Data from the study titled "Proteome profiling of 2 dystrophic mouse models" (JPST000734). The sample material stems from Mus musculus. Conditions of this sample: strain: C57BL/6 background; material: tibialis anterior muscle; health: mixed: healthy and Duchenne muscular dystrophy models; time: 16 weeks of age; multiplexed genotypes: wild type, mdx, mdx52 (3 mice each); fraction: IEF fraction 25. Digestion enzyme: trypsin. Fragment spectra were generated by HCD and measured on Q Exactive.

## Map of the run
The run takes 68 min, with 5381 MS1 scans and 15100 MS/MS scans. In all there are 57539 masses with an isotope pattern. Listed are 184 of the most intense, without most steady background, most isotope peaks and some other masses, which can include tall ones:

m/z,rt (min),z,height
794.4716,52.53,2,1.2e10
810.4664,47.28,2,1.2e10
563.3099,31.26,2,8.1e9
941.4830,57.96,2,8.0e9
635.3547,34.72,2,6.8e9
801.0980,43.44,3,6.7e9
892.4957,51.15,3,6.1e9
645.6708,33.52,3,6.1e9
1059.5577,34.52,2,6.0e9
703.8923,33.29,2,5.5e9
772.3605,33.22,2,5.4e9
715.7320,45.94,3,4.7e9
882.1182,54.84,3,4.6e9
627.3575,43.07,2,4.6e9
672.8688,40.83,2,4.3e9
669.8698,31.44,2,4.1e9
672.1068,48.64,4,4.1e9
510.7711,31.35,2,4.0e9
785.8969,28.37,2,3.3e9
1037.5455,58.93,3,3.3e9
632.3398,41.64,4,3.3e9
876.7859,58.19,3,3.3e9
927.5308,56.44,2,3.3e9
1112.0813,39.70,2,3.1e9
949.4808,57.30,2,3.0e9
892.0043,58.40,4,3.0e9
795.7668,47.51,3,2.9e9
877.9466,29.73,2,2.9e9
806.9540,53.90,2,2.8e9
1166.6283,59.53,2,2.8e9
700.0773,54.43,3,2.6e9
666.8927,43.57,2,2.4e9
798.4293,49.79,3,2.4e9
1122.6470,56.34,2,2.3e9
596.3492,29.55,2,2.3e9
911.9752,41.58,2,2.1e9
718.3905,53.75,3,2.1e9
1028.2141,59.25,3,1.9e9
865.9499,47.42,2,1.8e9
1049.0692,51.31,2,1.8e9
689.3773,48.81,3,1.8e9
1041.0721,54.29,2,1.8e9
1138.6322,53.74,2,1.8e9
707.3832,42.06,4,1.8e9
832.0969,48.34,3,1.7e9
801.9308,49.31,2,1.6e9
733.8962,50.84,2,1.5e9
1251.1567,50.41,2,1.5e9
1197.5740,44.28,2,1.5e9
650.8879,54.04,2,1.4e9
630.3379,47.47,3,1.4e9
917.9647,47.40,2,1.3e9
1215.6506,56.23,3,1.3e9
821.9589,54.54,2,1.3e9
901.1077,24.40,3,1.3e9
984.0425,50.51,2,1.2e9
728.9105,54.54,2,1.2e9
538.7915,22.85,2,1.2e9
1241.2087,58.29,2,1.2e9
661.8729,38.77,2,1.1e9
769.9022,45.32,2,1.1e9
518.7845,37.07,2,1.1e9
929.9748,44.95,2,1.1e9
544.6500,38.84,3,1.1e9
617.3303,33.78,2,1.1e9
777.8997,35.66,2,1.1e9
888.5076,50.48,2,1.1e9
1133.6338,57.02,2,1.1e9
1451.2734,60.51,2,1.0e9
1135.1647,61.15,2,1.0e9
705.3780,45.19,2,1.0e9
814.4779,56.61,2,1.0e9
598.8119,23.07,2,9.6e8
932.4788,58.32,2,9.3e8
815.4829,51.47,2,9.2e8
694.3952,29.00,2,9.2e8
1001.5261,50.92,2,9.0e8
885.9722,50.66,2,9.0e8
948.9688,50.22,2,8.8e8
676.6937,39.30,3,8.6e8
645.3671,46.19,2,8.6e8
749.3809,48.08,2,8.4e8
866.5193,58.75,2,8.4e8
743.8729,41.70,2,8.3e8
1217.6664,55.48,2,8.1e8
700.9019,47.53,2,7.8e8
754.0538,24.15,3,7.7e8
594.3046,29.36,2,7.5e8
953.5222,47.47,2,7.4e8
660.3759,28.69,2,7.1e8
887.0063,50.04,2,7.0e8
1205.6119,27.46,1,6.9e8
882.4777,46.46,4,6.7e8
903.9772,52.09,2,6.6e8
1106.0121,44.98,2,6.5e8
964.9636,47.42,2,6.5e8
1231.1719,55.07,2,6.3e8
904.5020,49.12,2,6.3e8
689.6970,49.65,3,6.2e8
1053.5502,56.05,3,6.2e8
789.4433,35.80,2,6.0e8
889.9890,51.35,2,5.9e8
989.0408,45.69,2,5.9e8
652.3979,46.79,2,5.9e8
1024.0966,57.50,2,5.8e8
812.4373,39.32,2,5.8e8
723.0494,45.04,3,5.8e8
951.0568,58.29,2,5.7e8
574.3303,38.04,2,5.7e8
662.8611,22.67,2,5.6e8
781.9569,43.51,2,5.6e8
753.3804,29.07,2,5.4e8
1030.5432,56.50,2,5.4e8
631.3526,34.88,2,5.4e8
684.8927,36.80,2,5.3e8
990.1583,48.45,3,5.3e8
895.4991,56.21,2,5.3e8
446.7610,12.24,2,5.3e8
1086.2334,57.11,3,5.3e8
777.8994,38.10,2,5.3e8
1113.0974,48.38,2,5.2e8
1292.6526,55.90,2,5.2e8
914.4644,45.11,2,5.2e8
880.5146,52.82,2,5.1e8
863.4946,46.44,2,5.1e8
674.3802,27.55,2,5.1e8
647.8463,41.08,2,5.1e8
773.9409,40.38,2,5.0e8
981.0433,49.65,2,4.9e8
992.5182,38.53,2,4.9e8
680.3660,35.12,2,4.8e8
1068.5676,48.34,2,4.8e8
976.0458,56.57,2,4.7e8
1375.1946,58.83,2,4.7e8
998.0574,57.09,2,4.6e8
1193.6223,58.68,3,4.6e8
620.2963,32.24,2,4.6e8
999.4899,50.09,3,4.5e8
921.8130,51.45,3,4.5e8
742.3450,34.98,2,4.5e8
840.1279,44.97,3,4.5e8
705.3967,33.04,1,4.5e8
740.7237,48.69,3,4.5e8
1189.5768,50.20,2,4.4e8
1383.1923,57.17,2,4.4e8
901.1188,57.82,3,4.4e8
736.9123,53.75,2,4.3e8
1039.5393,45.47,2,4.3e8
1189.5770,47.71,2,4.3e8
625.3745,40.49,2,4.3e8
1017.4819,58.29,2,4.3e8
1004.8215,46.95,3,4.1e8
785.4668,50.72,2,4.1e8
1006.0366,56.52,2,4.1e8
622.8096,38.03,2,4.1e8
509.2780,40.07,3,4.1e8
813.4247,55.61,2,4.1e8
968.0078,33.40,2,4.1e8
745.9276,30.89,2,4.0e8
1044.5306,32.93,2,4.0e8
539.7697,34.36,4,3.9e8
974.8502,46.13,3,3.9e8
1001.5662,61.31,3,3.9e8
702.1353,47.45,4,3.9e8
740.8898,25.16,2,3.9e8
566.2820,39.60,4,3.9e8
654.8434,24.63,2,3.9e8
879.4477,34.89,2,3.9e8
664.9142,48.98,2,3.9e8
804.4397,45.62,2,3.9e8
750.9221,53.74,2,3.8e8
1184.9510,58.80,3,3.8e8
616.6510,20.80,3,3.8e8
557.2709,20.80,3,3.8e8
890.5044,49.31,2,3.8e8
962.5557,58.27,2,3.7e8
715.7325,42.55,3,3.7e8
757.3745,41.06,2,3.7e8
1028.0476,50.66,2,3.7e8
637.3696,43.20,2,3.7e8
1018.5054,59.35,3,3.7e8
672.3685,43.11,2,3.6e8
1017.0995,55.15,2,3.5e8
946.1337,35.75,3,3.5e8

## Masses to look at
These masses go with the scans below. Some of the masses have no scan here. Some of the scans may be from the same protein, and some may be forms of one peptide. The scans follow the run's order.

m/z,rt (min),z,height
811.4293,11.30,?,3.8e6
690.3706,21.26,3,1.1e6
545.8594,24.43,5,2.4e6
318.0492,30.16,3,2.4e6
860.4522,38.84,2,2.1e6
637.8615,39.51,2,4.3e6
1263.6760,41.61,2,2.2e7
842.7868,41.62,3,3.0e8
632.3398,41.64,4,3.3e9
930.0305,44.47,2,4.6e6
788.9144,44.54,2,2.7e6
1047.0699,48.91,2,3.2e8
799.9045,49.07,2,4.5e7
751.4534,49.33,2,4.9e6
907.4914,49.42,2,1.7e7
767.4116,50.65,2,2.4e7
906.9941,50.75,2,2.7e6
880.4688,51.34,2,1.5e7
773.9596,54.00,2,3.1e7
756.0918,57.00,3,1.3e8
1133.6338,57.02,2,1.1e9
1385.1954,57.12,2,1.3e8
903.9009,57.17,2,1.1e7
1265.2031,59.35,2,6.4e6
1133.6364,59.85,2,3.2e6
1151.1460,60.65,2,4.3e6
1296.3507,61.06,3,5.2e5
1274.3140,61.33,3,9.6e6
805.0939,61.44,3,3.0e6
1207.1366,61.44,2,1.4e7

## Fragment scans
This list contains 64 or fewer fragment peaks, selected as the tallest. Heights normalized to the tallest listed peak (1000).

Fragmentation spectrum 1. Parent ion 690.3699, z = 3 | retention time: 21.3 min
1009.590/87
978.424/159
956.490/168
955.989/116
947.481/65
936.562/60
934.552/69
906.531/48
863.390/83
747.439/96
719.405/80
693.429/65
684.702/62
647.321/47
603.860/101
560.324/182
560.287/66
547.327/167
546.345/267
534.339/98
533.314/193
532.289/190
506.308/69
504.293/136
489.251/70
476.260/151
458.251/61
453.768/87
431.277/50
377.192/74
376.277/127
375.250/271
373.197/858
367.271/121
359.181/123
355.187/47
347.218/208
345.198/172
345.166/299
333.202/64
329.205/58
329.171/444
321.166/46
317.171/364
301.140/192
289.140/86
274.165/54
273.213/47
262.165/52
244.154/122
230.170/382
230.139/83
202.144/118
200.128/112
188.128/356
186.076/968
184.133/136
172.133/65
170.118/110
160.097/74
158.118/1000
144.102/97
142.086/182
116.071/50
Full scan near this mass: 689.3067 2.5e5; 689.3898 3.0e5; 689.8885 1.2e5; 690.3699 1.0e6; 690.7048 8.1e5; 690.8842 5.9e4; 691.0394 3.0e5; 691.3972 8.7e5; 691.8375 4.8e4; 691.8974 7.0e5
Candidate: [TMT6plex]-DSGASTDDSAAEK[TMT6plex]K[TMT6plex] (probable, 90%)
From: Plexin domain-containing protein 2 (Plxdc2, Q9DC11)
Peak identities: tag ion at 230.170; b1 at 345.198; y2++ at 367.271; y1 at 376.277; b3 at 489.251; y6++ at 546.345; b4 at 560.287; y7++ at 603.860; b5 at 647.321; precursor-NH3+++ at 684.702; b7 at 863.390; b8 at 978.424

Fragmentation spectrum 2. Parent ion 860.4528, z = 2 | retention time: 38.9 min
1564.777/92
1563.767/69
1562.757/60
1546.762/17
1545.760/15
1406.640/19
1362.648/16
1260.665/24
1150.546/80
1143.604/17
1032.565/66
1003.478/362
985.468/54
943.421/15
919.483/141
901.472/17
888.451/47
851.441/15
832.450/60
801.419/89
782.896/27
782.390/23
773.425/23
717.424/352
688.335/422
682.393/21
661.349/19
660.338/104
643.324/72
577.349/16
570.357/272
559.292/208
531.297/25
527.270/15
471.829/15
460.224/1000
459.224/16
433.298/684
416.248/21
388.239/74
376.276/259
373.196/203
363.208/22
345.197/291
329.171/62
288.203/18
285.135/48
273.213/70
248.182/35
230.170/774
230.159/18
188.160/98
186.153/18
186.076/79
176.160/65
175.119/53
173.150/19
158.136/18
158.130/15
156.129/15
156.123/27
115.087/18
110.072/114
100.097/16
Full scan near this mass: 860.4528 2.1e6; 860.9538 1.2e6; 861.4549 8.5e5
Candidate: [TMT6plex]-DDVELSDFHGK[TMT6plex] (confident, 99%)
From: Pyruvate dehydrogenase phosphatase regulatory subunit, mitochondrial (Pdpr, Q7TSQ8)
Peak identities: imm H at 110.072; tag ion at 230.170; internal FH at 285.135; b1 at 345.197; y1 at 376.276; y2 at 433.298; b2 at 460.224; a3 at 531.297; b3 at 559.292; y3 at 570.357; a4 at 660.338; b4 at 688.335; y4 at 717.424; a5 at 773.425; b5 at 801.419; y5 at 832.450; precursor-H2O++ at 851.441; b6 at 888.451; y6-H2O at 901.472; y6 at 919.483; b7-H2O at 985.468; b7 at 1003.478; y7 at 1032.565; y8-H2O at 1143.604; b8 at 1150.546

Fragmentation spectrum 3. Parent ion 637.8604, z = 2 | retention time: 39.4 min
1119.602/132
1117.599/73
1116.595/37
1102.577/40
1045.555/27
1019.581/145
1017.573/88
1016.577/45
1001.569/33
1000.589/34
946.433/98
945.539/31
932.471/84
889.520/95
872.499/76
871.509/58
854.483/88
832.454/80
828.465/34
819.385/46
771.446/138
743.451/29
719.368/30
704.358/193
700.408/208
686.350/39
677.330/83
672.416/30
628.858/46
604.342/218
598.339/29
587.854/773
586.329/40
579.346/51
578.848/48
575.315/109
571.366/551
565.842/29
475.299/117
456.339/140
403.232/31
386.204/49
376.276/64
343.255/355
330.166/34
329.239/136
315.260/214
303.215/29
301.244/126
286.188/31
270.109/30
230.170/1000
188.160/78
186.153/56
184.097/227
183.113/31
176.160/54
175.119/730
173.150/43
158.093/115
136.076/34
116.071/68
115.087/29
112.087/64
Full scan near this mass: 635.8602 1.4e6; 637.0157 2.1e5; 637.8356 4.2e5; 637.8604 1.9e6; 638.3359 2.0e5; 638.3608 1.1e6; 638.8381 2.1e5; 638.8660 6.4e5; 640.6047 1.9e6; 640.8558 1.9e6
Candidate: [TMT6plex]-LLDEATK[Succinyl]R (probable, 90%)
From: Ryanodine receptor 1 (Ryr1, E9PZQ0)
Peak identities: imm R-NH3 at 112.087; y1-NH3 at 158.093; y1 at 175.119; tag ion at 230.170; a1 at 315.260; internal TK[Succinyl] at 330.166; b1 at 343.255; y2-NH3 at 386.204; y2 at 403.232; b2 at 456.339; b3 at 571.366; y4 at 575.315; precursor-H2O++ at 628.858; a4 at 672.416; y5-H2O at 686.350; b4 at 700.408; y5 at 704.358; a5 at 743.451; b5 at 771.446; y6 at 819.385; b6-H2O at 854.483; b6 at 872.499; y7 at 932.471

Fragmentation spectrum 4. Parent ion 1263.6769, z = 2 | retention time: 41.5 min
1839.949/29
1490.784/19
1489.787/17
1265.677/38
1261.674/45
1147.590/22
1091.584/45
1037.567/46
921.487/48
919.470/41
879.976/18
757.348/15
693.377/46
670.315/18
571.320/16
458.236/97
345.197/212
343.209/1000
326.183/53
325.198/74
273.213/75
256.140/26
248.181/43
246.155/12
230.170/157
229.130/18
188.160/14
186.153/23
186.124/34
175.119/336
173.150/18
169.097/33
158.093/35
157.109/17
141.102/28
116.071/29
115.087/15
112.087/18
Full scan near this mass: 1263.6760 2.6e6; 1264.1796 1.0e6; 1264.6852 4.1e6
Candidate: [TMT6plex]-N[Deamidated]GK[TMT6plex]YDLDFK[TMT6plex]SPDDPAR (confident, 99%)
From: Beta-enolase (Eno3, P21550)
Peak identities: imm R-NH3 at 112.087; internal PA-CO at 141.102; y1-H2O at 157.109; y1-NH3 at 158.093; internal PA at 169.097; y1 at 175.119; y2-NH3 at 229.130; tag ion at 230.170; y2 at 246.155; y3-H2O at 325.198; y3-NH3 at 326.183; y3 at 343.209; b1 at 345.197; y4 at 458.236; y6 at 670.315; internal GK[TMT6plex]YD at 693.377; y7 at 757.348; b5 at 1037.567; y15++ at 1091.584; y9 at 1261.674; b7 at 1265.677; y11 at 1489.787; y11 13C at 1490.784

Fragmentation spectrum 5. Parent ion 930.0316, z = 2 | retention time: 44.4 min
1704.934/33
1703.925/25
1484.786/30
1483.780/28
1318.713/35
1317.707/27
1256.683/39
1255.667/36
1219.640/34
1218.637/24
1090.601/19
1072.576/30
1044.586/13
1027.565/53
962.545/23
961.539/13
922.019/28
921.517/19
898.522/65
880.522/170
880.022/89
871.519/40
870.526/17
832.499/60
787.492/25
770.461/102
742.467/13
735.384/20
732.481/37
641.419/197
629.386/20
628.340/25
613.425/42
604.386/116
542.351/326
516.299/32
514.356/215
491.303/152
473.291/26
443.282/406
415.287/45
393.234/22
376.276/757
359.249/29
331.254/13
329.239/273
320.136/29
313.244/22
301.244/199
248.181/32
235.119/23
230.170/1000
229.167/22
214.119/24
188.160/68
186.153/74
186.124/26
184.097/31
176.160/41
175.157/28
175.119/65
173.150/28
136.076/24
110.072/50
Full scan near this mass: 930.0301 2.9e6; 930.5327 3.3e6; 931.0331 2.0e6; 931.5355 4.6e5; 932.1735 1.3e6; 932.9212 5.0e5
Candidate: [TMT6plex]-VNVVEQEK[Succinyl]IDK[TMT6plex] (probable, 90%)
From: Alpha-enolase (Eno1, P17182)
Peak identities: internal NV-CO at 186.124; internal NV at 214.119; tag ion at 230.170; a1 at 301.244; b1 at 329.239; y1-NH3 at 359.249; y1 at 376.276; a2 at 415.287; b2 at 443.282; y2-H2O at 473.291; y2 at 491.303; a3 at 514.356; b3 at 542.351; y3 at 604.386; a4 at 613.425; b8++ at 628.340; b4 at 641.419; a5 at 742.467; b5 at 770.461; y4 at 832.499; a6 at 870.526; b6 at 898.522; precursor-NH3++ at 921.517; precursor-NH3++ 13C at 922.019; y5 at 961.539; b7 at 1027.565; y6-NH3 at 1072.576; y7 at 1218.637; y7 13C at 1219.640; b8 at 1255.667; y8 at 1317.707; y8 13C at 1318.713; b10 at 1483.780; b10 13C at 1484.786

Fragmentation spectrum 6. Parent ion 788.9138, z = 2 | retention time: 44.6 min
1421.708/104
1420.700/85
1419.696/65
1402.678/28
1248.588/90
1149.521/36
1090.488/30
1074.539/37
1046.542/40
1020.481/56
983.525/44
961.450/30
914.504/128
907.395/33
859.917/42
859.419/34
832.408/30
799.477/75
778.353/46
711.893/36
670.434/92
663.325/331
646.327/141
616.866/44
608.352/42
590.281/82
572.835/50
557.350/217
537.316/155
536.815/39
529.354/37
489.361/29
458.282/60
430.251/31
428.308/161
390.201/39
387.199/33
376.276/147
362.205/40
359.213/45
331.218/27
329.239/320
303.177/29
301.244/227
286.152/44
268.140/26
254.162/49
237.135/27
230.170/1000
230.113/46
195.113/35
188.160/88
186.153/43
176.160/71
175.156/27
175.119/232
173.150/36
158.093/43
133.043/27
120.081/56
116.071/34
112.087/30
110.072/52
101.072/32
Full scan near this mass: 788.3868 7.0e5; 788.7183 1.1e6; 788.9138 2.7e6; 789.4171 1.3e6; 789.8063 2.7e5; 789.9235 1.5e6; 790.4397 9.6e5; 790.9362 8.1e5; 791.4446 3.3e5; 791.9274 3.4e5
Candidate: [TMT6plex]-VVELEDC[Carbamidomethyl]VTQR (confident, 99%)
From: Golgin subfamily A member 4 (Golga4, Q91VW5)
Peak identities: imm Q at 101.072; imm R-NH3 at 112.087; imm C(cam) at 133.043; y1-NH3 at 158.093; y1 at 175.119; internal TQ at 230.113; tag ion at 230.170; y2-NH3 at 286.152; a1 at 301.244; y2 at 303.177; b1 at 329.239; y3-NH3 at 387.199; b2 at 428.308; a3 at 529.354; b3 at 557.350; y5 at 663.325; b4 at 670.434; y6 at 778.353; b5 at 799.477; y7 at 907.395; b6 at 914.504; y8 at 1020.481; a7 at 1046.542; b7 at 1074.539; y9 at 1149.521; y10 at 1248.588

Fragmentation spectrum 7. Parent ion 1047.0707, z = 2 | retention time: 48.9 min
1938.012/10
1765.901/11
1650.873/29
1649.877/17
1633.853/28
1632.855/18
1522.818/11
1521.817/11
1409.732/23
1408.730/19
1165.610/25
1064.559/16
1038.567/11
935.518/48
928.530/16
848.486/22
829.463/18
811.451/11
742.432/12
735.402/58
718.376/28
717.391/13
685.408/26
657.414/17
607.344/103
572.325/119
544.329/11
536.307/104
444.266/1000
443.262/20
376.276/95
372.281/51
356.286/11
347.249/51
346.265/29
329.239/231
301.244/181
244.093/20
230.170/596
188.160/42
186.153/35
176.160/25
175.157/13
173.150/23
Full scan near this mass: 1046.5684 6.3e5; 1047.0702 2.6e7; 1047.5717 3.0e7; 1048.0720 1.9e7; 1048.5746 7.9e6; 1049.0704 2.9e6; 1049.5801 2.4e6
Candidate: [TMT6plex]-VN[Deamidated]QIGSVTESIQAC[Carbamidomethyl]K[TMT6plex] (likely, 75%); alternatively [TMT6plex]-VN[Deamidated]QIGSVTESLQAC[Carbamidomethyl]K[TMT6plex] (unlikely, 25%)
From: Beta-enolase (Eno3, P21550) (or a close relative)
Peak identities, taking the likeliest candidate: tag ion at 230.170; internal N[Deamidated]Q at 244.093; a1 at 301.244; b1 at 329.239; y1 at 376.276; b2 at 444.266; y2 at 536.307; a3 at 544.329; b3 at 572.325; y3 at 607.344; a4 at 657.414; b4 at 685.408; y4-H2O at 717.391; y4-NH3 at 718.376; y4 at 735.402; b5 at 742.432; b6-H2O at 811.451; b6 at 829.463; y5 at 848.486; b7 at 928.530; y6 at 935.518; y7 at 1064.559; y8 at 1165.610; y11 at 1408.730; y11 13C at 1409.732; y12 at 1521.817; y12 13C at 1522.818; y13-NH3 at 1632.855; y13-NH3 13C at 1633.853; y13 at 1649.877; y13 13C at 1650.873

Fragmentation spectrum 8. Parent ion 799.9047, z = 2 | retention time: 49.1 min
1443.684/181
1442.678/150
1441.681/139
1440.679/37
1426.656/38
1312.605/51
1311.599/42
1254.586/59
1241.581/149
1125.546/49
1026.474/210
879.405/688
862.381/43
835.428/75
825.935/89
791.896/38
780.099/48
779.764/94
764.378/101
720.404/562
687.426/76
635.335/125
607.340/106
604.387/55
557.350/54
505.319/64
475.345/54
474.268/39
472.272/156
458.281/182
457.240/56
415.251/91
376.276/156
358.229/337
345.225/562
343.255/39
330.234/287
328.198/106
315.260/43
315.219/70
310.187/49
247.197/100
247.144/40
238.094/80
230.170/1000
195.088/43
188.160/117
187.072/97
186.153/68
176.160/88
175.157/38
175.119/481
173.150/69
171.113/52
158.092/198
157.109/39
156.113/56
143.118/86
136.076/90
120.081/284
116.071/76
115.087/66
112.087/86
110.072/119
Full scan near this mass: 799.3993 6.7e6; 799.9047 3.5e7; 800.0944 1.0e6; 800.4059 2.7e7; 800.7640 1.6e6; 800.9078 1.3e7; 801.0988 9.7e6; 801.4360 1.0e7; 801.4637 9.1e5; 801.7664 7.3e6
Candidate: [TMT6plex]-QGGYEDFVEGLR (confident, 99%)
From: Myosin light chain 1/3, skeletal muscle isoform (Myl1, P05977)
Peak identities: imm R-NH3 at 112.087; imm F at 120.081; imm Y at 136.076; internal GL-CO at 143.118; y1-H2O at 157.109; y1-NH3 at 158.092; internal GL at 171.113; y1 at 175.119; internal EG at 187.072; tag ion at 230.170; internal FV at 247.144; y3-NH3 at 328.198; a1 at 330.234; y3 at 345.225; b1 at 358.229; b2 at 415.251; y4-NH3 at 457.240; b3 at 472.272; y4 at 474.268; a4 at 607.340; b4 at 635.335; y6 at 720.404; b5 at 764.378; y7 at 835.428; b6-NH3 at 862.381; b6 at 879.405; b7 at 1026.474; b8 at 1125.546; y11 at 1241.581; b9 at 1254.586; b10 at 1311.599; b10 13C at 1312.605

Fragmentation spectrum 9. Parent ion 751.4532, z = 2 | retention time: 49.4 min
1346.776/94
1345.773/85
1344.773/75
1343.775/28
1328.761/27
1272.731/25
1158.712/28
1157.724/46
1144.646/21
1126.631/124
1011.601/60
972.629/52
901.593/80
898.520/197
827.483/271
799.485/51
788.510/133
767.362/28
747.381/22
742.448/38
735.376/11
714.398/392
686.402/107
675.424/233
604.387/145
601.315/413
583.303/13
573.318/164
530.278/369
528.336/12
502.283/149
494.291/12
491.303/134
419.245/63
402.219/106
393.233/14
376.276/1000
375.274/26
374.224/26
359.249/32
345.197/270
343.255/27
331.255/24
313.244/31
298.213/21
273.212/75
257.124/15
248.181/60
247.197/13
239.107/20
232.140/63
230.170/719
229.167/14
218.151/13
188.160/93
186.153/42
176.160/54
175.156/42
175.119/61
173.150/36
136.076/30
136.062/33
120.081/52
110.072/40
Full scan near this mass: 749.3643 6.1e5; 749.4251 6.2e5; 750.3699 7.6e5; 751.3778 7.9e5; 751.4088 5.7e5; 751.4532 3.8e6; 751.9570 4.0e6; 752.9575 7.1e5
Candidate: [TMT6plex]-N[Deamidated]GQALLALDK[TMT6plex] (confident, 99%)
From: Actin-binding LIM protein 1 (Ablim1, Q8K4G5)
Peak identities: tag ion at 230.170; internal GQA at 257.124; internal ALL at 298.213; b1 at 345.197; y1-NH3 at 359.249; a2 at 374.224; y1 at 376.276; b2 at 402.219; y2 at 491.303; a3 at 502.283; b3 at 530.278; a4 at 573.318; b4-H2O at 583.303; b4 at 601.315; y3 at 604.387; y4 at 675.424; a5 at 686.402; b5 at 714.398; precursor-H2O++ at 742.448; y5 at 788.510; a6 at 799.485; b6 at 827.483; b7 at 898.520; y6 at 901.593; y7 at 972.629; b8 at 1011.601; b9 at 1126.631

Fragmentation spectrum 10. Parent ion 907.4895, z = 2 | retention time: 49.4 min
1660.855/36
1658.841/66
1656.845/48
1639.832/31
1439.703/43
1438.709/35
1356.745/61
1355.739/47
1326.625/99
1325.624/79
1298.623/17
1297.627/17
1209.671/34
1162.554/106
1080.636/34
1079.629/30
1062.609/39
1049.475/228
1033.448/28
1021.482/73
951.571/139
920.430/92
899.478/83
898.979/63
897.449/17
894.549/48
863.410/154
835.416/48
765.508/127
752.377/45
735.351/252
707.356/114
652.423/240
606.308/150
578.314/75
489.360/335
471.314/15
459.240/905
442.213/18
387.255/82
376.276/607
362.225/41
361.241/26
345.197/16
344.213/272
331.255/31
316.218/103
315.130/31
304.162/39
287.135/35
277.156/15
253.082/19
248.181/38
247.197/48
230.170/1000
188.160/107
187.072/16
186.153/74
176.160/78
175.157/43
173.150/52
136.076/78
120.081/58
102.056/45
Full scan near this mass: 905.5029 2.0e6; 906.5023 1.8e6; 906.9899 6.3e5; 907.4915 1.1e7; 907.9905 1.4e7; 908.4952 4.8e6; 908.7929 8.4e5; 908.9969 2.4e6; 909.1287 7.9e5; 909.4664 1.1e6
Candidate: [TMT6plex]-NDFEQGELYLK[TMT6plex] (confident, 99%)
From: Serine beta-lactamase-like protein LACTB, mitochondrial (Lactb, Q9EP89)
Peak identities: imm E at 102.056; imm F at 120.081; imm Y at 136.076; internal GE at 187.072; tag ion at 230.170; internal LY at 277.156; internal EQG at 315.130; a1 at 316.218; b1 at 344.213; y1 at 376.276; b2-NH3 at 442.213; b2 at 459.240; y2 at 489.360; a3 at 578.314; b3 at 606.308; y3 at 652.423; a4 at 707.356; b4 at 735.351; y4 at 765.508; a5 at 835.416; b5 at 863.410; y5 at 894.549; precursor-NH3++ at 898.979; precursor-NH3++ 13C at 899.478; b6 at 920.430; y6 at 951.571; a7 at 1021.482; b7 at 1049.475; y7-NH3 at 1062.609; y7 at 1079.629; y7 13C at 1080.636; b8 at 1162.554; a9 at 1297.627; a9 13C at 1298.623; b9 at 1325.624; b9 13C at 1326.625; y9 at 1355.739; y9 13C at 1356.745; b10 at 1438.709; b10 13C at 1439.703

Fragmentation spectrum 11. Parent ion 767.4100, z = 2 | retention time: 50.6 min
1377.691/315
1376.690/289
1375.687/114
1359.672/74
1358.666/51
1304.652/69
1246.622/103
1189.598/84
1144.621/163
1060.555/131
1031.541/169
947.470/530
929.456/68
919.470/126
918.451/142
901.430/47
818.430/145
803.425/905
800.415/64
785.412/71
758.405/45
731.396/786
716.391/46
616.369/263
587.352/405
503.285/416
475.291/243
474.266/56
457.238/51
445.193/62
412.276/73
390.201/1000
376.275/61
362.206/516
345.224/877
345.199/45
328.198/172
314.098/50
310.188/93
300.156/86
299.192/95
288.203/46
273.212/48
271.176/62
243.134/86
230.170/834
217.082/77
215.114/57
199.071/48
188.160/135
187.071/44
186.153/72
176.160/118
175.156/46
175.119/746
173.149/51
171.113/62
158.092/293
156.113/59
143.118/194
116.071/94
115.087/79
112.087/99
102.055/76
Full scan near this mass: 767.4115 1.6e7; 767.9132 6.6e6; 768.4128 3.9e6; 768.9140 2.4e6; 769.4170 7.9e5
Candidate: [TMT6plex]-C[Carbamidomethyl]ILDSELEGIR (confident, 99%)
From: 2-amino-3-ketobutyrate coenzyme A ligase, mitochondrial (Gcat, O88986)
Peak identities: imm E at 102.055; imm R-NH3 at 112.087; internal GI-CO at 143.118; y1-NH3 at 158.092; internal GI at 171.113; y1 at 175.119; internal EG at 187.071; internal SE-H2O at 199.071; internal SE at 217.082; tag ion at 230.170; internal EL at 243.134; y2-NH3 at 271.176; y2 at 288.203; internal LEG at 300.156; y3-NH3 at 328.198; y3 at 345.224; a1 at 362.206; b1 at 390.201; internal LDSE at 445.193; y4-NH3 at 457.238; y4 at 474.266; a2 at 475.291; b2 at 503.285; y5 at 587.352; b3 at 616.369; y6 at 716.391; b4 at 731.396; precursor-H2O++ at 758.405; y7-H2O at 785.412; b5-H2O at 800.415; y7 at 803.425; b5 at 818.430; y8-NH3 at 901.430; y8 at 918.451; a6 at 919.470; b6-H2O at 929.456; b6 at 947.470; y9 at 1031.541; b7 at 1060.555; y10 at 1144.621; b8 at 1189.598; b9 at 1246.622

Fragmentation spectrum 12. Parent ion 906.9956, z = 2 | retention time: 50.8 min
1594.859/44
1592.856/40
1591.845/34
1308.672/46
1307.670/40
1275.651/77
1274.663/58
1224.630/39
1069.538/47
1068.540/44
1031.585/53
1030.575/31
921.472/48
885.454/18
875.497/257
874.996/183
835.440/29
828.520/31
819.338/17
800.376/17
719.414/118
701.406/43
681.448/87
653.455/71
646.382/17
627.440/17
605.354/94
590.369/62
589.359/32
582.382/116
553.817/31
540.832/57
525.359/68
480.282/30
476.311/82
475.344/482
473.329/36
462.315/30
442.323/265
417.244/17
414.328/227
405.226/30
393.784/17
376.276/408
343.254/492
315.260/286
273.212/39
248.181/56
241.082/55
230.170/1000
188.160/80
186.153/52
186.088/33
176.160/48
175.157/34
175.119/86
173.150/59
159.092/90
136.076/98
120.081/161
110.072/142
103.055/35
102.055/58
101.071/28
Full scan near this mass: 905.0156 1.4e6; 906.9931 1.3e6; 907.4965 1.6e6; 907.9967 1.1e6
Candidate: [TMT6plex]-LVM[Oxidation]GVFSDEDVK[TMT6plex] (confident, 99%)
From: Ryanodine receptor 1 (Ryr1, E9PZQ0)
Peak identities: imm E at 102.055; imm F at 120.081; tag ion at 230.170; a1 at 315.260; b1 at 343.254; y1 at 376.276; a2 at 414.328; b2 at 442.323; y2 at 475.344; b3-CH4SO at 525.359; b4-CH4SO at 582.382; b3 at 589.359; y3 at 590.369; b4 at 646.382; b5-CH4SO at 681.448; y4-H2O at 701.406; y4 at 719.414; b6-CH4SO at 828.520; precursor-CH4SO++ at 874.996; precursor-CH4SO++ 13C at 875.497; y6 at 921.472; b8-CH4SO at 1030.575; y7 at 1068.540; y7 13C at 1069.538; y9 at 1224.630; y10-CH4SO at 1307.670; y10-CH4SO 13C at 1308.672

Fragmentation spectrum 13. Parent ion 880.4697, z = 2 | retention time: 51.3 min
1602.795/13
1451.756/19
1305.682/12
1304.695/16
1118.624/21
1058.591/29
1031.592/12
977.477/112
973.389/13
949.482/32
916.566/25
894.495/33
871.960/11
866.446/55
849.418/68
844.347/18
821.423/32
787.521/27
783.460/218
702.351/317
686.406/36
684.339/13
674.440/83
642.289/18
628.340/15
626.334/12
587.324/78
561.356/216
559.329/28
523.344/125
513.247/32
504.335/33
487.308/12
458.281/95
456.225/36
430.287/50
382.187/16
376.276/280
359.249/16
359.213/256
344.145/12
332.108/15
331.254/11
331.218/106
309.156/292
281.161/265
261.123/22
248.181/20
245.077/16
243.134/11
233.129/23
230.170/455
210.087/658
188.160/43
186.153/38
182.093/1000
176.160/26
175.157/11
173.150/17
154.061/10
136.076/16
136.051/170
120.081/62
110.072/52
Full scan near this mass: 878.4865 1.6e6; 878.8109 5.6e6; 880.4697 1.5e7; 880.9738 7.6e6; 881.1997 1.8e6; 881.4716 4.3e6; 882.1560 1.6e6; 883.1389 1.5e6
Candidate: [TMT6plex]-EVEDFQPYFK[TMT6plex] (confident, 99%)
From: Peroxiredoxin-like 2A (Prxl2a, Q9CYH2)
Peak identities: imm F at 120.081; imm Y at 136.076; tag ion at 230.170; a1 at 331.218; internal VED at 344.145; b1 at 359.213; y1-NH3 at 359.249; y1 at 376.276; a2 at 430.287; b2 at 458.281; y2 at 523.344; a3 at 559.329; b3 at 587.324; b4-H2O at 684.339; y3 at 686.406; b4 at 702.351; y4 at 783.460; a5 at 821.423; b5 at 849.418; precursor-NH3++ at 871.960; y5-NH3 at 894.495; a6 at 949.482; b6 at 977.477; y6 at 1058.591

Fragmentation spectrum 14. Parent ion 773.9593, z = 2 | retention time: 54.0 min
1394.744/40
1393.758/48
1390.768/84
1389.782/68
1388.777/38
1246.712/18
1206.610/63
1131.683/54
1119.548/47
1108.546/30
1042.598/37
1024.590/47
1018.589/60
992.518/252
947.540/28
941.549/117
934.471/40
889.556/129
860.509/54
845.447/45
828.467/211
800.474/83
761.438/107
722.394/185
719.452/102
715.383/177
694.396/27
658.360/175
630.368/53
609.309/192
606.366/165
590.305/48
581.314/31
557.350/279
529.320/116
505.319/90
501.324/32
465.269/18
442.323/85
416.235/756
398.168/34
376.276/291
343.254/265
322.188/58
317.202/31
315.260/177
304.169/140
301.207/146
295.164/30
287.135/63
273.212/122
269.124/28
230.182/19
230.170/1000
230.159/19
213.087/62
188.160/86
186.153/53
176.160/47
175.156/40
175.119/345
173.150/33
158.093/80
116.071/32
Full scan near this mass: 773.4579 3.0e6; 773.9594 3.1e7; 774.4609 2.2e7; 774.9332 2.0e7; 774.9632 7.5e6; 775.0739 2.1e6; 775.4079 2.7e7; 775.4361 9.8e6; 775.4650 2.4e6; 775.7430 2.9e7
Candidate: [TMT6plex]-ADIEGLLTEK[TMT6plex] (confident, 99%)
From: Golgin subfamily A member 4 (Golga4, Q91VW5)
Peak identities: tag ion at 230.170; a1 at 273.212; b1 at 301.207; y1 at 376.276; b2 at 416.235; a3 at 501.324; y2 at 505.319; b3 at 529.320; y3 at 606.366; a4 at 630.368; b4 at 658.360; b5 at 715.383; y4 at 719.452; a6 at 800.474; b6 at 828.467; y6 at 889.556; b7 at 941.549; b8-H2O at 1024.590; b8 at 1042.598; y8 at 1131.683; y9 at 1246.712

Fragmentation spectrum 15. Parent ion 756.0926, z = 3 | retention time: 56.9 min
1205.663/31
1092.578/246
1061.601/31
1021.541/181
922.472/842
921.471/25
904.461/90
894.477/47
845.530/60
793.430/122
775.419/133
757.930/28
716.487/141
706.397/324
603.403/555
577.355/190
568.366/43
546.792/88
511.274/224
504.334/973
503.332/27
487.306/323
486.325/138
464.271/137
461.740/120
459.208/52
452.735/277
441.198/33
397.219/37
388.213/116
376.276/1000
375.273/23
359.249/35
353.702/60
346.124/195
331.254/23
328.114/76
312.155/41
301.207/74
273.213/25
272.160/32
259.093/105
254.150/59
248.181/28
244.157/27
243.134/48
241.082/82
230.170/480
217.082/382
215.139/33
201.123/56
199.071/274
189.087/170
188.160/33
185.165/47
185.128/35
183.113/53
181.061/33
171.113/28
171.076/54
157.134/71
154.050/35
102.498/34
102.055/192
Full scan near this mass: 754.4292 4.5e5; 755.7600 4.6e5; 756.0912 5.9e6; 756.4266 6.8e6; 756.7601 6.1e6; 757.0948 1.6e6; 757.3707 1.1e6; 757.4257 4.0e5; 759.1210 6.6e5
Candidate: [TMT6plex]-AYLESEVAISEELVQK[TMT6plex] (confident, 99%)
From: Reticulon-4 (Rtn4, Q99P72)
Peak identities: imm E at 102.055; internal AI-CO at 157.134; internal VA at 171.113; internal IS-H2O at 183.113; internal AI at 185.128; internal ES-CO at 189.087; internal ES-H2O at 199.071; internal IS at 201.123; internal LE-CO at 215.139; internal ES at 217.082; tag ion at 230.170; internal EE-H2O at 241.082; internal LE at 243.134; y2-NH3++ at 244.157; internal AIS-H2O at 254.150; internal EE at 259.093; internal AIS at 272.160; a1 at 273.213; b1 at 301.207; internal ESE-H2O at 328.114; internal ESE at 346.124; y1-NH3 at 359.249; y1 at 376.276; internal LESE at 459.208; b2 at 464.271; y2-H2O at 486.325; y2-NH3 at 487.306; y2 at 504.334; b3 at 577.355; y3 at 603.403; b4 at 706.397; y4 at 716.487; b5-H2O at 775.419; b5 at 793.430; y5 at 845.530; a6 at 894.477; b6-H2O at 904.461; b6 at 922.472; b7 at 1021.541; y7 at 1061.601; b8 at 1092.578; b9 at 1205.663

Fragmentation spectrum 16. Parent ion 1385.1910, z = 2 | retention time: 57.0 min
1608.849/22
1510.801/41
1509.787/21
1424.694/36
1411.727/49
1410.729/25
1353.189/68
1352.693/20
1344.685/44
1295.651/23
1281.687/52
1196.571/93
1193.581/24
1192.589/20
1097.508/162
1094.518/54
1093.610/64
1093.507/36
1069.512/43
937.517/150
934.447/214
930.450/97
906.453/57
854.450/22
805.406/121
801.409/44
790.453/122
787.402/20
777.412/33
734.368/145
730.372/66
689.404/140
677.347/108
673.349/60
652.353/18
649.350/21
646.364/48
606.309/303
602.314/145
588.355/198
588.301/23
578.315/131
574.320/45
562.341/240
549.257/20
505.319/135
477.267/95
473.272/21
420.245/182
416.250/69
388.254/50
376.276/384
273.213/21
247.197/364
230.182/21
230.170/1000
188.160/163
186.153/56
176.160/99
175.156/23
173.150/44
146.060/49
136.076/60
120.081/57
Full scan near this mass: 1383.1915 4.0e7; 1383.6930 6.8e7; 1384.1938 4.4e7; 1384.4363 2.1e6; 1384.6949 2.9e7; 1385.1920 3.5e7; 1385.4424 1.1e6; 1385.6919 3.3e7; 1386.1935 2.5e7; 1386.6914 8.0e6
Candidate: [TMT6plex]-W[Trp->Kynurenin]GEAGAEYVVESTGVFTTM[Oxidation]EK[TMT6plex] (probable, 85%)
From: Glyceraldehyde-3-phosphate dehydrogenase (Gapdh, P16858)
Peak identities: imm F at 120.081; imm Y at 136.076; tag ion at 230.170; y1 at 376.276; b1 at 420.245; b2 at 477.267; y2 at 505.319; a3 at 578.315; b3-H2O at 588.301; y3-CH4SO at 588.355; b3 at 606.309; a4 at 649.350; y3 at 652.353; y10++ at 673.349; b4 at 677.347; y4-CH4SO at 689.404; b5 at 734.368; a6 at 777.412; y12++ at 787.402; y5-CH4SO at 790.453; b6 at 805.406; y5 at 854.450; a7 at 906.453; b7 at 934.447; y6-CH4SO at 937.517; a8 at 1069.512; y8-CH4SO at 1093.610; b8 at 1097.508; b9 at 1196.571; y10-CH4SO at 1281.687; b10 at 1295.651; precursor-CH4SO++ at 1353.189; y11-CH4SO at 1410.729; b11 at 1424.694

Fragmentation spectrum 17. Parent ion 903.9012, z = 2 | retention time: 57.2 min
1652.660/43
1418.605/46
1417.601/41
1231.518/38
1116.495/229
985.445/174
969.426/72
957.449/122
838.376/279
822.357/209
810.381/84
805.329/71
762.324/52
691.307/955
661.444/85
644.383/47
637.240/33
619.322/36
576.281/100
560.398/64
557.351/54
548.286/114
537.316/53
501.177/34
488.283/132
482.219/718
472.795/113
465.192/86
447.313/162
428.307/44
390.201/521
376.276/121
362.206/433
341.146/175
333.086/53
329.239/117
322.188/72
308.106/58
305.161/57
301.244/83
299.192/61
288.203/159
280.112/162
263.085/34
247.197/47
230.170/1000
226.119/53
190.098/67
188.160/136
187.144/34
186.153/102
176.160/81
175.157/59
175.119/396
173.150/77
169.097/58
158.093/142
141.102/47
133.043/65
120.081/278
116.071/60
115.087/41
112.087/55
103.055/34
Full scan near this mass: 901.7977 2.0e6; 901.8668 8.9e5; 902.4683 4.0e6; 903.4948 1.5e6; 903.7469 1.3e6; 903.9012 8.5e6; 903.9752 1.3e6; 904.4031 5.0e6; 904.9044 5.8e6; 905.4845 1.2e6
Candidate: [TMT6plex]-C[Carbamidomethyl]WDFFPAGDC[Carbamidomethyl]FR (confident, 99%)
From: Ryanodine receptor 1 (Ryr1, E9PZQ0) (or a close relative)
Peak identities: imm R-NH3 at 112.087; imm F at 120.081; imm C(cam) at 133.043; internal PA-CO at 141.102; y1-NH3 at 158.093; internal PA at 169.097; y1 at 175.119; internal PAG at 226.119; tag ion at 230.170; internal C[Carbamidomethyl]F-CO at 280.112; y2-NH3 at 305.161; internal C[Carbamidomethyl]F at 308.106; y2 at 322.188; internal GDC[Carbamidomethyl] at 333.086; internal PAGD at 341.146; a1 at 362.206; b1 at 390.201; y3-NH3 at 465.192; y3 at 482.219; internal PAGDC[Carbamidomethyl] at 501.177; a2 at 548.286; b2 at 576.281; y5-NH3 at 637.240; b3 at 691.307; y7-NH3 at 805.329; a4 at 810.381; y7 at 822.357; b4 at 838.376; a5 at 957.449; y8 at 969.426; b5 at 985.445; y9 at 1116.495; y10 at 1231.518; y11 at 1417.601; y11 13C at 1418.605

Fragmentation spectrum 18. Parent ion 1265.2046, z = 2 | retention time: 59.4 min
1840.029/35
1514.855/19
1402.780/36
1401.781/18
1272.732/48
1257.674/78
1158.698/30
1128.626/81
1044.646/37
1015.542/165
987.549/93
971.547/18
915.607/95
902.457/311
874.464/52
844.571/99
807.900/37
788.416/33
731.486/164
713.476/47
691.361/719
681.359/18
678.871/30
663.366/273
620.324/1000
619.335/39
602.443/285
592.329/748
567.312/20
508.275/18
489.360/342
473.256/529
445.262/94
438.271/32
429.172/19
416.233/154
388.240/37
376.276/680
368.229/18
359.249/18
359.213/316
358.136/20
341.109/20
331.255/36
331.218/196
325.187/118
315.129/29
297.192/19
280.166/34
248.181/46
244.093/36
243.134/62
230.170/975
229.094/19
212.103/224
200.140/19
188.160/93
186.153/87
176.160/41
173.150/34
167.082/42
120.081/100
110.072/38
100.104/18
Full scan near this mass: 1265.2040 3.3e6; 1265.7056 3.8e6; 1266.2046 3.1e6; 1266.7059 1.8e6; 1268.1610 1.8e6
Candidate: [TMT6plex]-EGGFAPNILENNEALELLK[TMT6plex] (confident, 99%)
From: Beta-enolase (Eno3, P21550)
Peak identities: imm F at 120.081; internal PN at 212.103; internal NN at 229.094; tag ion at 230.170; internal LE at 243.134; internal EN at 244.093; internal NEA at 315.129; internal PNI at 325.187; a1 at 331.218; internal ENN at 358.136; b1 at 359.213; y1-NH3 at 359.249; y1 at 376.276; a2 at 388.240; b2 at 416.233; internal NNEA at 429.172; internal PNIL at 438.271; a3 at 445.262; b3 at 473.256; y2 at 489.360; internal PNILE at 567.312; a4 at 592.329; y3 at 602.443; b4 at 620.324; a5 at 663.366; internal PNILEN at 681.359; b5 at 691.361; y4-H2O at 713.476; y4 at 731.486; b6 at 788.416; y5 at 844.571; a7 at 874.464; b7 at 902.457; y6 at 915.607; a8 at 987.549; b8 at 1015.542; y7 at 1044.646; b9 at 1128.626; y8 at 1158.698; b10 at 1257.674; y9 at 1272.732; y10 at 1401.781; y11 at 1514.855

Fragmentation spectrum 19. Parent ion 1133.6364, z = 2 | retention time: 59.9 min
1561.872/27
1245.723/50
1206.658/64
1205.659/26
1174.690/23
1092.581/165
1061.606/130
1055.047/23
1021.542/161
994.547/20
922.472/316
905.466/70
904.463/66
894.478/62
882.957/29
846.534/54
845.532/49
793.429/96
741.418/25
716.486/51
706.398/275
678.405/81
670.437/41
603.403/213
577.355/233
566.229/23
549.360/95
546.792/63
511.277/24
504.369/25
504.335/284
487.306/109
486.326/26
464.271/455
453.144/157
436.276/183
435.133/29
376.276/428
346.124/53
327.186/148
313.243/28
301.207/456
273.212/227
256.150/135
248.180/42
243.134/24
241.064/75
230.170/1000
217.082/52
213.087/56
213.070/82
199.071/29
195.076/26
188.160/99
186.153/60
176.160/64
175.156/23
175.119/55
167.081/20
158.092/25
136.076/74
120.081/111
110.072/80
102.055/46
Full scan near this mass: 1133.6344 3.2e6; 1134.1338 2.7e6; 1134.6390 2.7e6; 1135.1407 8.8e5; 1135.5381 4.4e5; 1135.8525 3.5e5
Same neutral mass as scan 15, in a different charge state, but 3 min later. The peaks in common include scan 15's b8, b9, y1, y2, y3, y4, y5 and y7.
Candidate: [TMT6plex]-AYLESEVAISEELVQK[TMT6plex] (confident, 99%)
From: Reticulon-4 (Rtn4, Q99P72)
Peak identities: imm E at 102.055; imm Y at 136.076; internal ES-H2O at 199.071; internal ES at 217.082; tag ion at 230.170; internal LE at 243.134; a1 at 273.212; b1 at 301.207; internal ESE at 346.124; y1 at 376.276; a2 at 436.276; b2 at 464.271; y2-H2O at 486.326; y2-NH3 at 487.306; y2 at 504.335; a3 at 549.360; b3 at 577.355; y3 at 603.403; a4 at 678.405; b4 at 706.398; y4 at 716.486; b5 at 793.429; y5 at 845.532; a6 at 894.478; b6-H2O at 904.463; b6-H2O 13C at 905.466; b6 at 922.472; b7 at 1021.542; y7 at 1061.606; b8 at 1092.581; y8 at 1174.690; b9 at 1205.659; y9 at 1245.723

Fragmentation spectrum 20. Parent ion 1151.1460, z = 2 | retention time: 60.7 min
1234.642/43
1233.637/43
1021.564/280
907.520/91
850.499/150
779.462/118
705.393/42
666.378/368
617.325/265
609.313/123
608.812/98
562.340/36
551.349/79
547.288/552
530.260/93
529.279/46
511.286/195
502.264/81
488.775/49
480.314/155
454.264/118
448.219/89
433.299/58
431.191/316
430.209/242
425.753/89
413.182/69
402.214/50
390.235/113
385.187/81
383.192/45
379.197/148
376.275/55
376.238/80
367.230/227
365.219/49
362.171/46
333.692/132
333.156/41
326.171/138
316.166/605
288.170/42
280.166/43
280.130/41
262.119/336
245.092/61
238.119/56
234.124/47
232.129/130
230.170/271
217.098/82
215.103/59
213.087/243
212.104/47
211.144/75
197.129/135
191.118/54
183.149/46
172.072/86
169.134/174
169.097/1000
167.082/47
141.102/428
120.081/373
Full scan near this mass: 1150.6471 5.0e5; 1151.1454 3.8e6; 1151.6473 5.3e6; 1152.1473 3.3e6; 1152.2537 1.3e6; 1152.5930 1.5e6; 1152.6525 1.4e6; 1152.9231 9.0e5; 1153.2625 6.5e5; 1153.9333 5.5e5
Candidate: [TMT6plex]-HIADLAGNPDLVLPVPAFNV (confident, 99%)
From: Beta-enolase (Eno3, P21550)
Peak identities: imm F at 120.081; y2-NH3 at 215.103; tag ion at 230.170; y2 at 232.129; internal PAF at 316.166; internal PDL at 326.171; internal AFN at 333.156; y3-NH3 at 362.171; internal PVPA at 365.219; b1 at 367.230; y3 at 379.197; internal PAFN at 430.209; b2 at 480.314; y5-NH3 at 530.260; y5 at 547.288; b3 at 551.349; b10-NH3++ at 608.812; b10-NH3++ 13C at 609.313; b10++ at 617.325; b4 at 666.378; b5 at 779.462; b6 at 850.499; b7 at 907.520; b8 at 1021.564; b10 at 1233.637; b10 13C at 1234.642

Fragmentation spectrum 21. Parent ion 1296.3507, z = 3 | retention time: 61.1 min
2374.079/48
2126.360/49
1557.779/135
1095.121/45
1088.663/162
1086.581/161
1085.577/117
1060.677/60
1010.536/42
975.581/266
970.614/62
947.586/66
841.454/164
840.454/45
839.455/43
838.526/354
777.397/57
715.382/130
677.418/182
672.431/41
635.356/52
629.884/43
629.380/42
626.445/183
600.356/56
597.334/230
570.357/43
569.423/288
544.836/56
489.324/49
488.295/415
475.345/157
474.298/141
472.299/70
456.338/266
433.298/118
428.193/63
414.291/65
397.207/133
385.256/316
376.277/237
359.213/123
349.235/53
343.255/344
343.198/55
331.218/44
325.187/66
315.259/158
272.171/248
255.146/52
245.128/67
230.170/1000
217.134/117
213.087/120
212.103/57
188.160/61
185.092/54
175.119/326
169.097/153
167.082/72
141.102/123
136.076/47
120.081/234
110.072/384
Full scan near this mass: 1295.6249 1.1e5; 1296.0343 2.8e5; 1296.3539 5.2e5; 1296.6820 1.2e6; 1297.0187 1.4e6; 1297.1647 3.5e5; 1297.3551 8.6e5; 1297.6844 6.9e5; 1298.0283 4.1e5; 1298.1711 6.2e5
Candidate: [TMT6plex]-ILLGPDHLPALDSPSFQGEIPNGGFPFPFPDIPR (probable, 90%)
From: Transforming growth factor beta receptor type 3 (Tgfbr3, A0A0R4J097)
Peak identities: imm H at 110.072; imm F at 120.081; internal PA-CO at 141.102; internal SP-H2O at 167.082; internal PA at 169.097; y1 at 175.119; internal SP at 185.092; internal PN at 212.103; internal PD at 213.087; internal FP-CO at 217.134; tag ion at 230.170; internal FP at 245.128; y2-NH3 at 255.146; y2 at 272.171; a1 at 315.259; internal IPN at 325.187; b1 at 343.255; y3 at 385.256; internal PALD at 397.207; b2 at 456.338; b7++ at 488.295; b8++ at 544.836; b3 at 569.423; y5 at 597.334; b4 at 626.445; b6 at 838.526; y7 at 841.454; a7 at 947.586; b7 at 975.581; a8 at 1060.677; y9 at 1085.577; b8 at 1088.663; y14 at 1557.779

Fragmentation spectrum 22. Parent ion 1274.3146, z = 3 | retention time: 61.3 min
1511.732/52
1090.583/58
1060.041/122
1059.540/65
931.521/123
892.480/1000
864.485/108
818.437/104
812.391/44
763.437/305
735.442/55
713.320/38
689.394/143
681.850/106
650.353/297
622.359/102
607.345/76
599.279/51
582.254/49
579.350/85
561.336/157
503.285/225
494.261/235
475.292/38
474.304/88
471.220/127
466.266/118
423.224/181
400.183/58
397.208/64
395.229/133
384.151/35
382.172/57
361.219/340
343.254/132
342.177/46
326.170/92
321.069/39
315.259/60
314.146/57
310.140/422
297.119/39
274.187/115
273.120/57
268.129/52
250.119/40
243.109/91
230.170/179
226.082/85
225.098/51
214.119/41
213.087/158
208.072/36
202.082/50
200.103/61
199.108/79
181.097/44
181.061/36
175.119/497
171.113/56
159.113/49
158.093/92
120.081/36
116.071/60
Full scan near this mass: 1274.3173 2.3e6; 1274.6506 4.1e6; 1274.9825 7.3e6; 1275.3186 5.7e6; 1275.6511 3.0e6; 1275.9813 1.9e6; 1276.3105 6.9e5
Candidate: [TMT6plex]-LC[Carbamidomethyl]FLEPTSNAQNVPPDLAIC[Carbamidomethyl]C[Carbamidomethyl]FILEQSLSVR (confident, 99%)
From: Ryanodine receptor 1 (Ryr1, E9PZQ0)
Peak identities: imm F at 120.081; y1-NH3 at 158.093; internal PT-CO at 171.113; y1 at 175.119; internal PT-H2O at 181.097; internal PT at 199.108; internal AQ at 200.103; internal SN at 202.082; internal PD at 213.087; internal NV at 214.119; tag ion at 230.170; internal QN at 243.109; internal SNA at 273.120; y2 at 274.187; internal PPD at 310.140; internal NAQ at 314.146; a1 at 315.259; internal C[Carbamidomethyl]C[Carbamidomethyl] at 321.069; internal PDL at 326.170; internal QNV at 342.177; b1 at 343.254; y3 at 361.219; internal PDLA at 397.208; internal PTSN at 400.183; internal PPDL at 423.224; y8++ at 466.266; internal PTSNA at 471.220; y4 at 474.304; a2 at 475.292; internal PPDLA at 494.261; b2 at 503.285; y5 at 561.336; internal PTSNAQ at 599.279; internal PPDLAI at 607.345; a3 at 622.359; b3 at 650.353; y6 at 689.394; a4 at 735.442; b4 at 763.437; y7 at 818.437; a5 at 864.485; b5 at 892.480; y8 at 931.521; y18++ at 1059.540; y18++ 13C at 1060.041; b7 at 1090.583; y12 at 1511.732

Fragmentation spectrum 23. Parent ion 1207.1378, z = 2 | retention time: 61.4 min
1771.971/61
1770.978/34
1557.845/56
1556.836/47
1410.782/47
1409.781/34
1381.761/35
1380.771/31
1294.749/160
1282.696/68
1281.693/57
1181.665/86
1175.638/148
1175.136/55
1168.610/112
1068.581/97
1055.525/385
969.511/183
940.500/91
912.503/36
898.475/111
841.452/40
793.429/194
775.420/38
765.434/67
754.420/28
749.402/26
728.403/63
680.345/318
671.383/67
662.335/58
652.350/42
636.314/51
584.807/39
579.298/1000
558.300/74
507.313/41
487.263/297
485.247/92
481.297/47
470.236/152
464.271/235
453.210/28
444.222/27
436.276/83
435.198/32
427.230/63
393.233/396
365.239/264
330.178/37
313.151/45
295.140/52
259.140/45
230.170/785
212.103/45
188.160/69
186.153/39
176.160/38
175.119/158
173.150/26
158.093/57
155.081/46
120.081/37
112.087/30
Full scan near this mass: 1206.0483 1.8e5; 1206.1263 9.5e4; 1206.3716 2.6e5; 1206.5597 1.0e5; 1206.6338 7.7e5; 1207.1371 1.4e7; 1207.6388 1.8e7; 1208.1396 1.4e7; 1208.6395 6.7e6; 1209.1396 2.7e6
Candidate: [TMT6plex]-YADTLFDILVAGSM[Oxidation]LAPGGTR (confident, 99%)
From: eIF5-mimic protein 1 (Bzw2, Q91VK1)
Peak identities: imm R-NH3 at 112.087; imm F at 120.081; internal PG at 155.081; y1-NH3 at 158.093; y1 at 175.119; internal PGG at 212.103; tag ion at 230.170; y2-NH3 at 259.140; internal PGGT at 313.151; a1 at 365.239; b1 at 393.233; a2 at 436.276; b2 at 464.271; y5-NH3 at 470.236; y5 at 487.263; y6 at 558.300; b3 at 579.298; a4 at 652.350; b4-H2O at 662.335; y7 at 671.383; b4 at 680.345; y8-CH4SO at 754.420; a5 at 765.434; b5-H2O at 775.420; b5 at 793.429; y9-CH4SO at 841.452; y10-CH4SO at 898.475; a6 at 912.503; b6 at 940.500; y11-CH4SO at 969.511; b7 at 1055.525; y12-CH4SO at 1068.581; b8 at 1168.610; precursor-CH4SO++ at 1175.136; precursor-CH4SO++ 13C at 1175.638; y13-CH4SO at 1181.665; b9 at 1281.693; b9 13C at 1282.696; y14-CH4SO at 1294.749; b10 at 1380.771; y15-CH4SO at 1409.781; y15-CH4SO 13C at 1410.782; y16-CH4SO at 1556.836; y16-CH4SO 13C at 1557.845; y18-CH4SO at 1770.978; y18-CH4SO 13C at 1771.971

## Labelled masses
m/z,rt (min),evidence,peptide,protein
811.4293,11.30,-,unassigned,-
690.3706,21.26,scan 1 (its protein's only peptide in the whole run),[TMT6plex]-DSGASTDDSAAEK[TMT6plex]K[TMT6plex],Plxdc2 (rests on one peptide)
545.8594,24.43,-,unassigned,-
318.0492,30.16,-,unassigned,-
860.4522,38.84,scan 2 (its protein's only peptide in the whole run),[TMT6plex]-DDVELSDFHGK[TMT6plex],Pdpr (rests on one peptide)
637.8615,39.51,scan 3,[TMT6plex]-LLDEATK[Succinyl]R,Ryr1
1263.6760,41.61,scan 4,[TMT6plex]-N[Deamidated]GK[TMT6plex]YDLDFK[TMT6plex]SPDDPAR,Eno3
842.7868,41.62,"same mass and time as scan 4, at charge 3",[TMT6plex]-N[Deamidated]GK[TMT6plex]YDLDFK[TMT6plex]SPDDPAR,Eno3
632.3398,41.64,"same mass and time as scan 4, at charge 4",[TMT6plex]-N[Deamidated]GK[TMT6plex]YDLDFK[TMT6plex]SPDDPAR,Eno3
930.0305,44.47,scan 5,[TMT6plex]-VNVVEQEK[Succinyl]IDK[TMT6plex],Eno1
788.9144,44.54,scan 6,[TMT6plex]-VVELEDC[Carbamidomethyl]VTQR,Golga4
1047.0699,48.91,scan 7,[TMT6plex]-VN[Deamidated]QIGSVTESIQAC[Carbamidomethyl]K[TMT6plex] (I or L uncertain),Eno3 (or a close relative)
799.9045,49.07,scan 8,[TMT6plex]-QGGYEDFVEGLR,Myl1
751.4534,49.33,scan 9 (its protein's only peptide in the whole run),[TMT6plex]-N[Deamidated]GQALLALDK[TMT6plex],Ablim1 (rests on one peptide)
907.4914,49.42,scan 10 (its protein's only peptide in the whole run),[TMT6plex]-NDFEQGELYLK[TMT6plex],Lactb (rests on one peptide)
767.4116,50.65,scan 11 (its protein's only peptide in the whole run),[TMT6plex]-C[Carbamidomethyl]ILDSELEGIR,Gcat (rests on one peptide)
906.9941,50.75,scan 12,[TMT6plex]-LVM[Oxidation]GVFSDEDVK[TMT6plex],Ryr1
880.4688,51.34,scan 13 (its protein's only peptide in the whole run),[TMT6plex]-EVEDFQPYFK[TMT6plex],Prxl2a (rests on one peptide)
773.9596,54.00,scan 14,[TMT6plex]-ADIEGLLTEK[TMT6plex],Golga4
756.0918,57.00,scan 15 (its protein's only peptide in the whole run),[TMT6plex]-AYLESEVAISEELVQK[TMT6plex],Rtn4 (rests on one peptide)
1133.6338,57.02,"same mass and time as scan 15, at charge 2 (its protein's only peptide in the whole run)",[TMT6plex]-AYLESEVAISEELVQK[TMT6plex],Rtn4 (rests on one peptide)
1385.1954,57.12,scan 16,[TMT6plex]-W[Trp->Kynurenin]GEAGAEYVVESTGVFTTM[Oxidation]EK[TMT6plex],Gapdh
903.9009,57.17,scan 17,[TMT6plex]-C[Carbamidomethyl]WDFFPAGDC[Carbamidomethyl]FR,Ryr1 (or a close relative)
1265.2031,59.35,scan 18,[TMT6plex]-EGGFAPNILENNEALELLK[TMT6plex],Eno3
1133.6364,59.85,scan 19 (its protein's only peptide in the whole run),[TMT6plex]-AYLESEVAISEELVQK[TMT6plex],Rtn4 (rests on one peptide)
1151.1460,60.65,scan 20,[TMT6plex]-HIADLAGNPDLVLPVPAFNV,Eno3
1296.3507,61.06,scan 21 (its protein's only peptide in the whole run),[TMT6plex]-ILLGPDHLPALDSPSFQGEIPNGGFPFPFPDIPR,Tgfbr3 (rests on one peptide)
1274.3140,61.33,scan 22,[TMT6plex]-LC[Carbamidomethyl]FLEPTSNAQNVPPDLAIC[Carbamidomethyl]C[Carbamidomethyl]FILEQSLSVR,Ryr1
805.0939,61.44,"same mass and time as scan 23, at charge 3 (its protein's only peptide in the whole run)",[TMT6plex]-YADTLFDILVAGSM[Oxidation]LAPGGTR,Bzw2 (rests on one peptide)
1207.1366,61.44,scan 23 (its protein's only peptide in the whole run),[TMT6plex]-YADTLFDILVAGSM[Oxidation]LAPGGTR,Bzw2 (rests on one peptide)

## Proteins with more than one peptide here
- Scans 3, 12, 17 and 22: 4 peptides of Ryanodine receptor 1 (Ryr1, E9PZQ0). These scans cover residues 47-77, 1027-1034, 1851-1862 and 5016-5027 of its 5035 residues. 1 of the peptides could also come from a close relative.
- Scans 4, 7, 18 and 20: 4 peptides of Beta-enolase (Eno3, P21550). These scans cover residues 133-152, 210-228, 254-269 and 344-358 of its 434 residues. 1 of the peptides could also come from a close relative.
- Scans 6 and 14: 2 peptides of Golgin subfamily A member 4 (Golga4, Q91VW5). These scans cover residues 1326-1335 and 1542-1552 of its 2238 residues.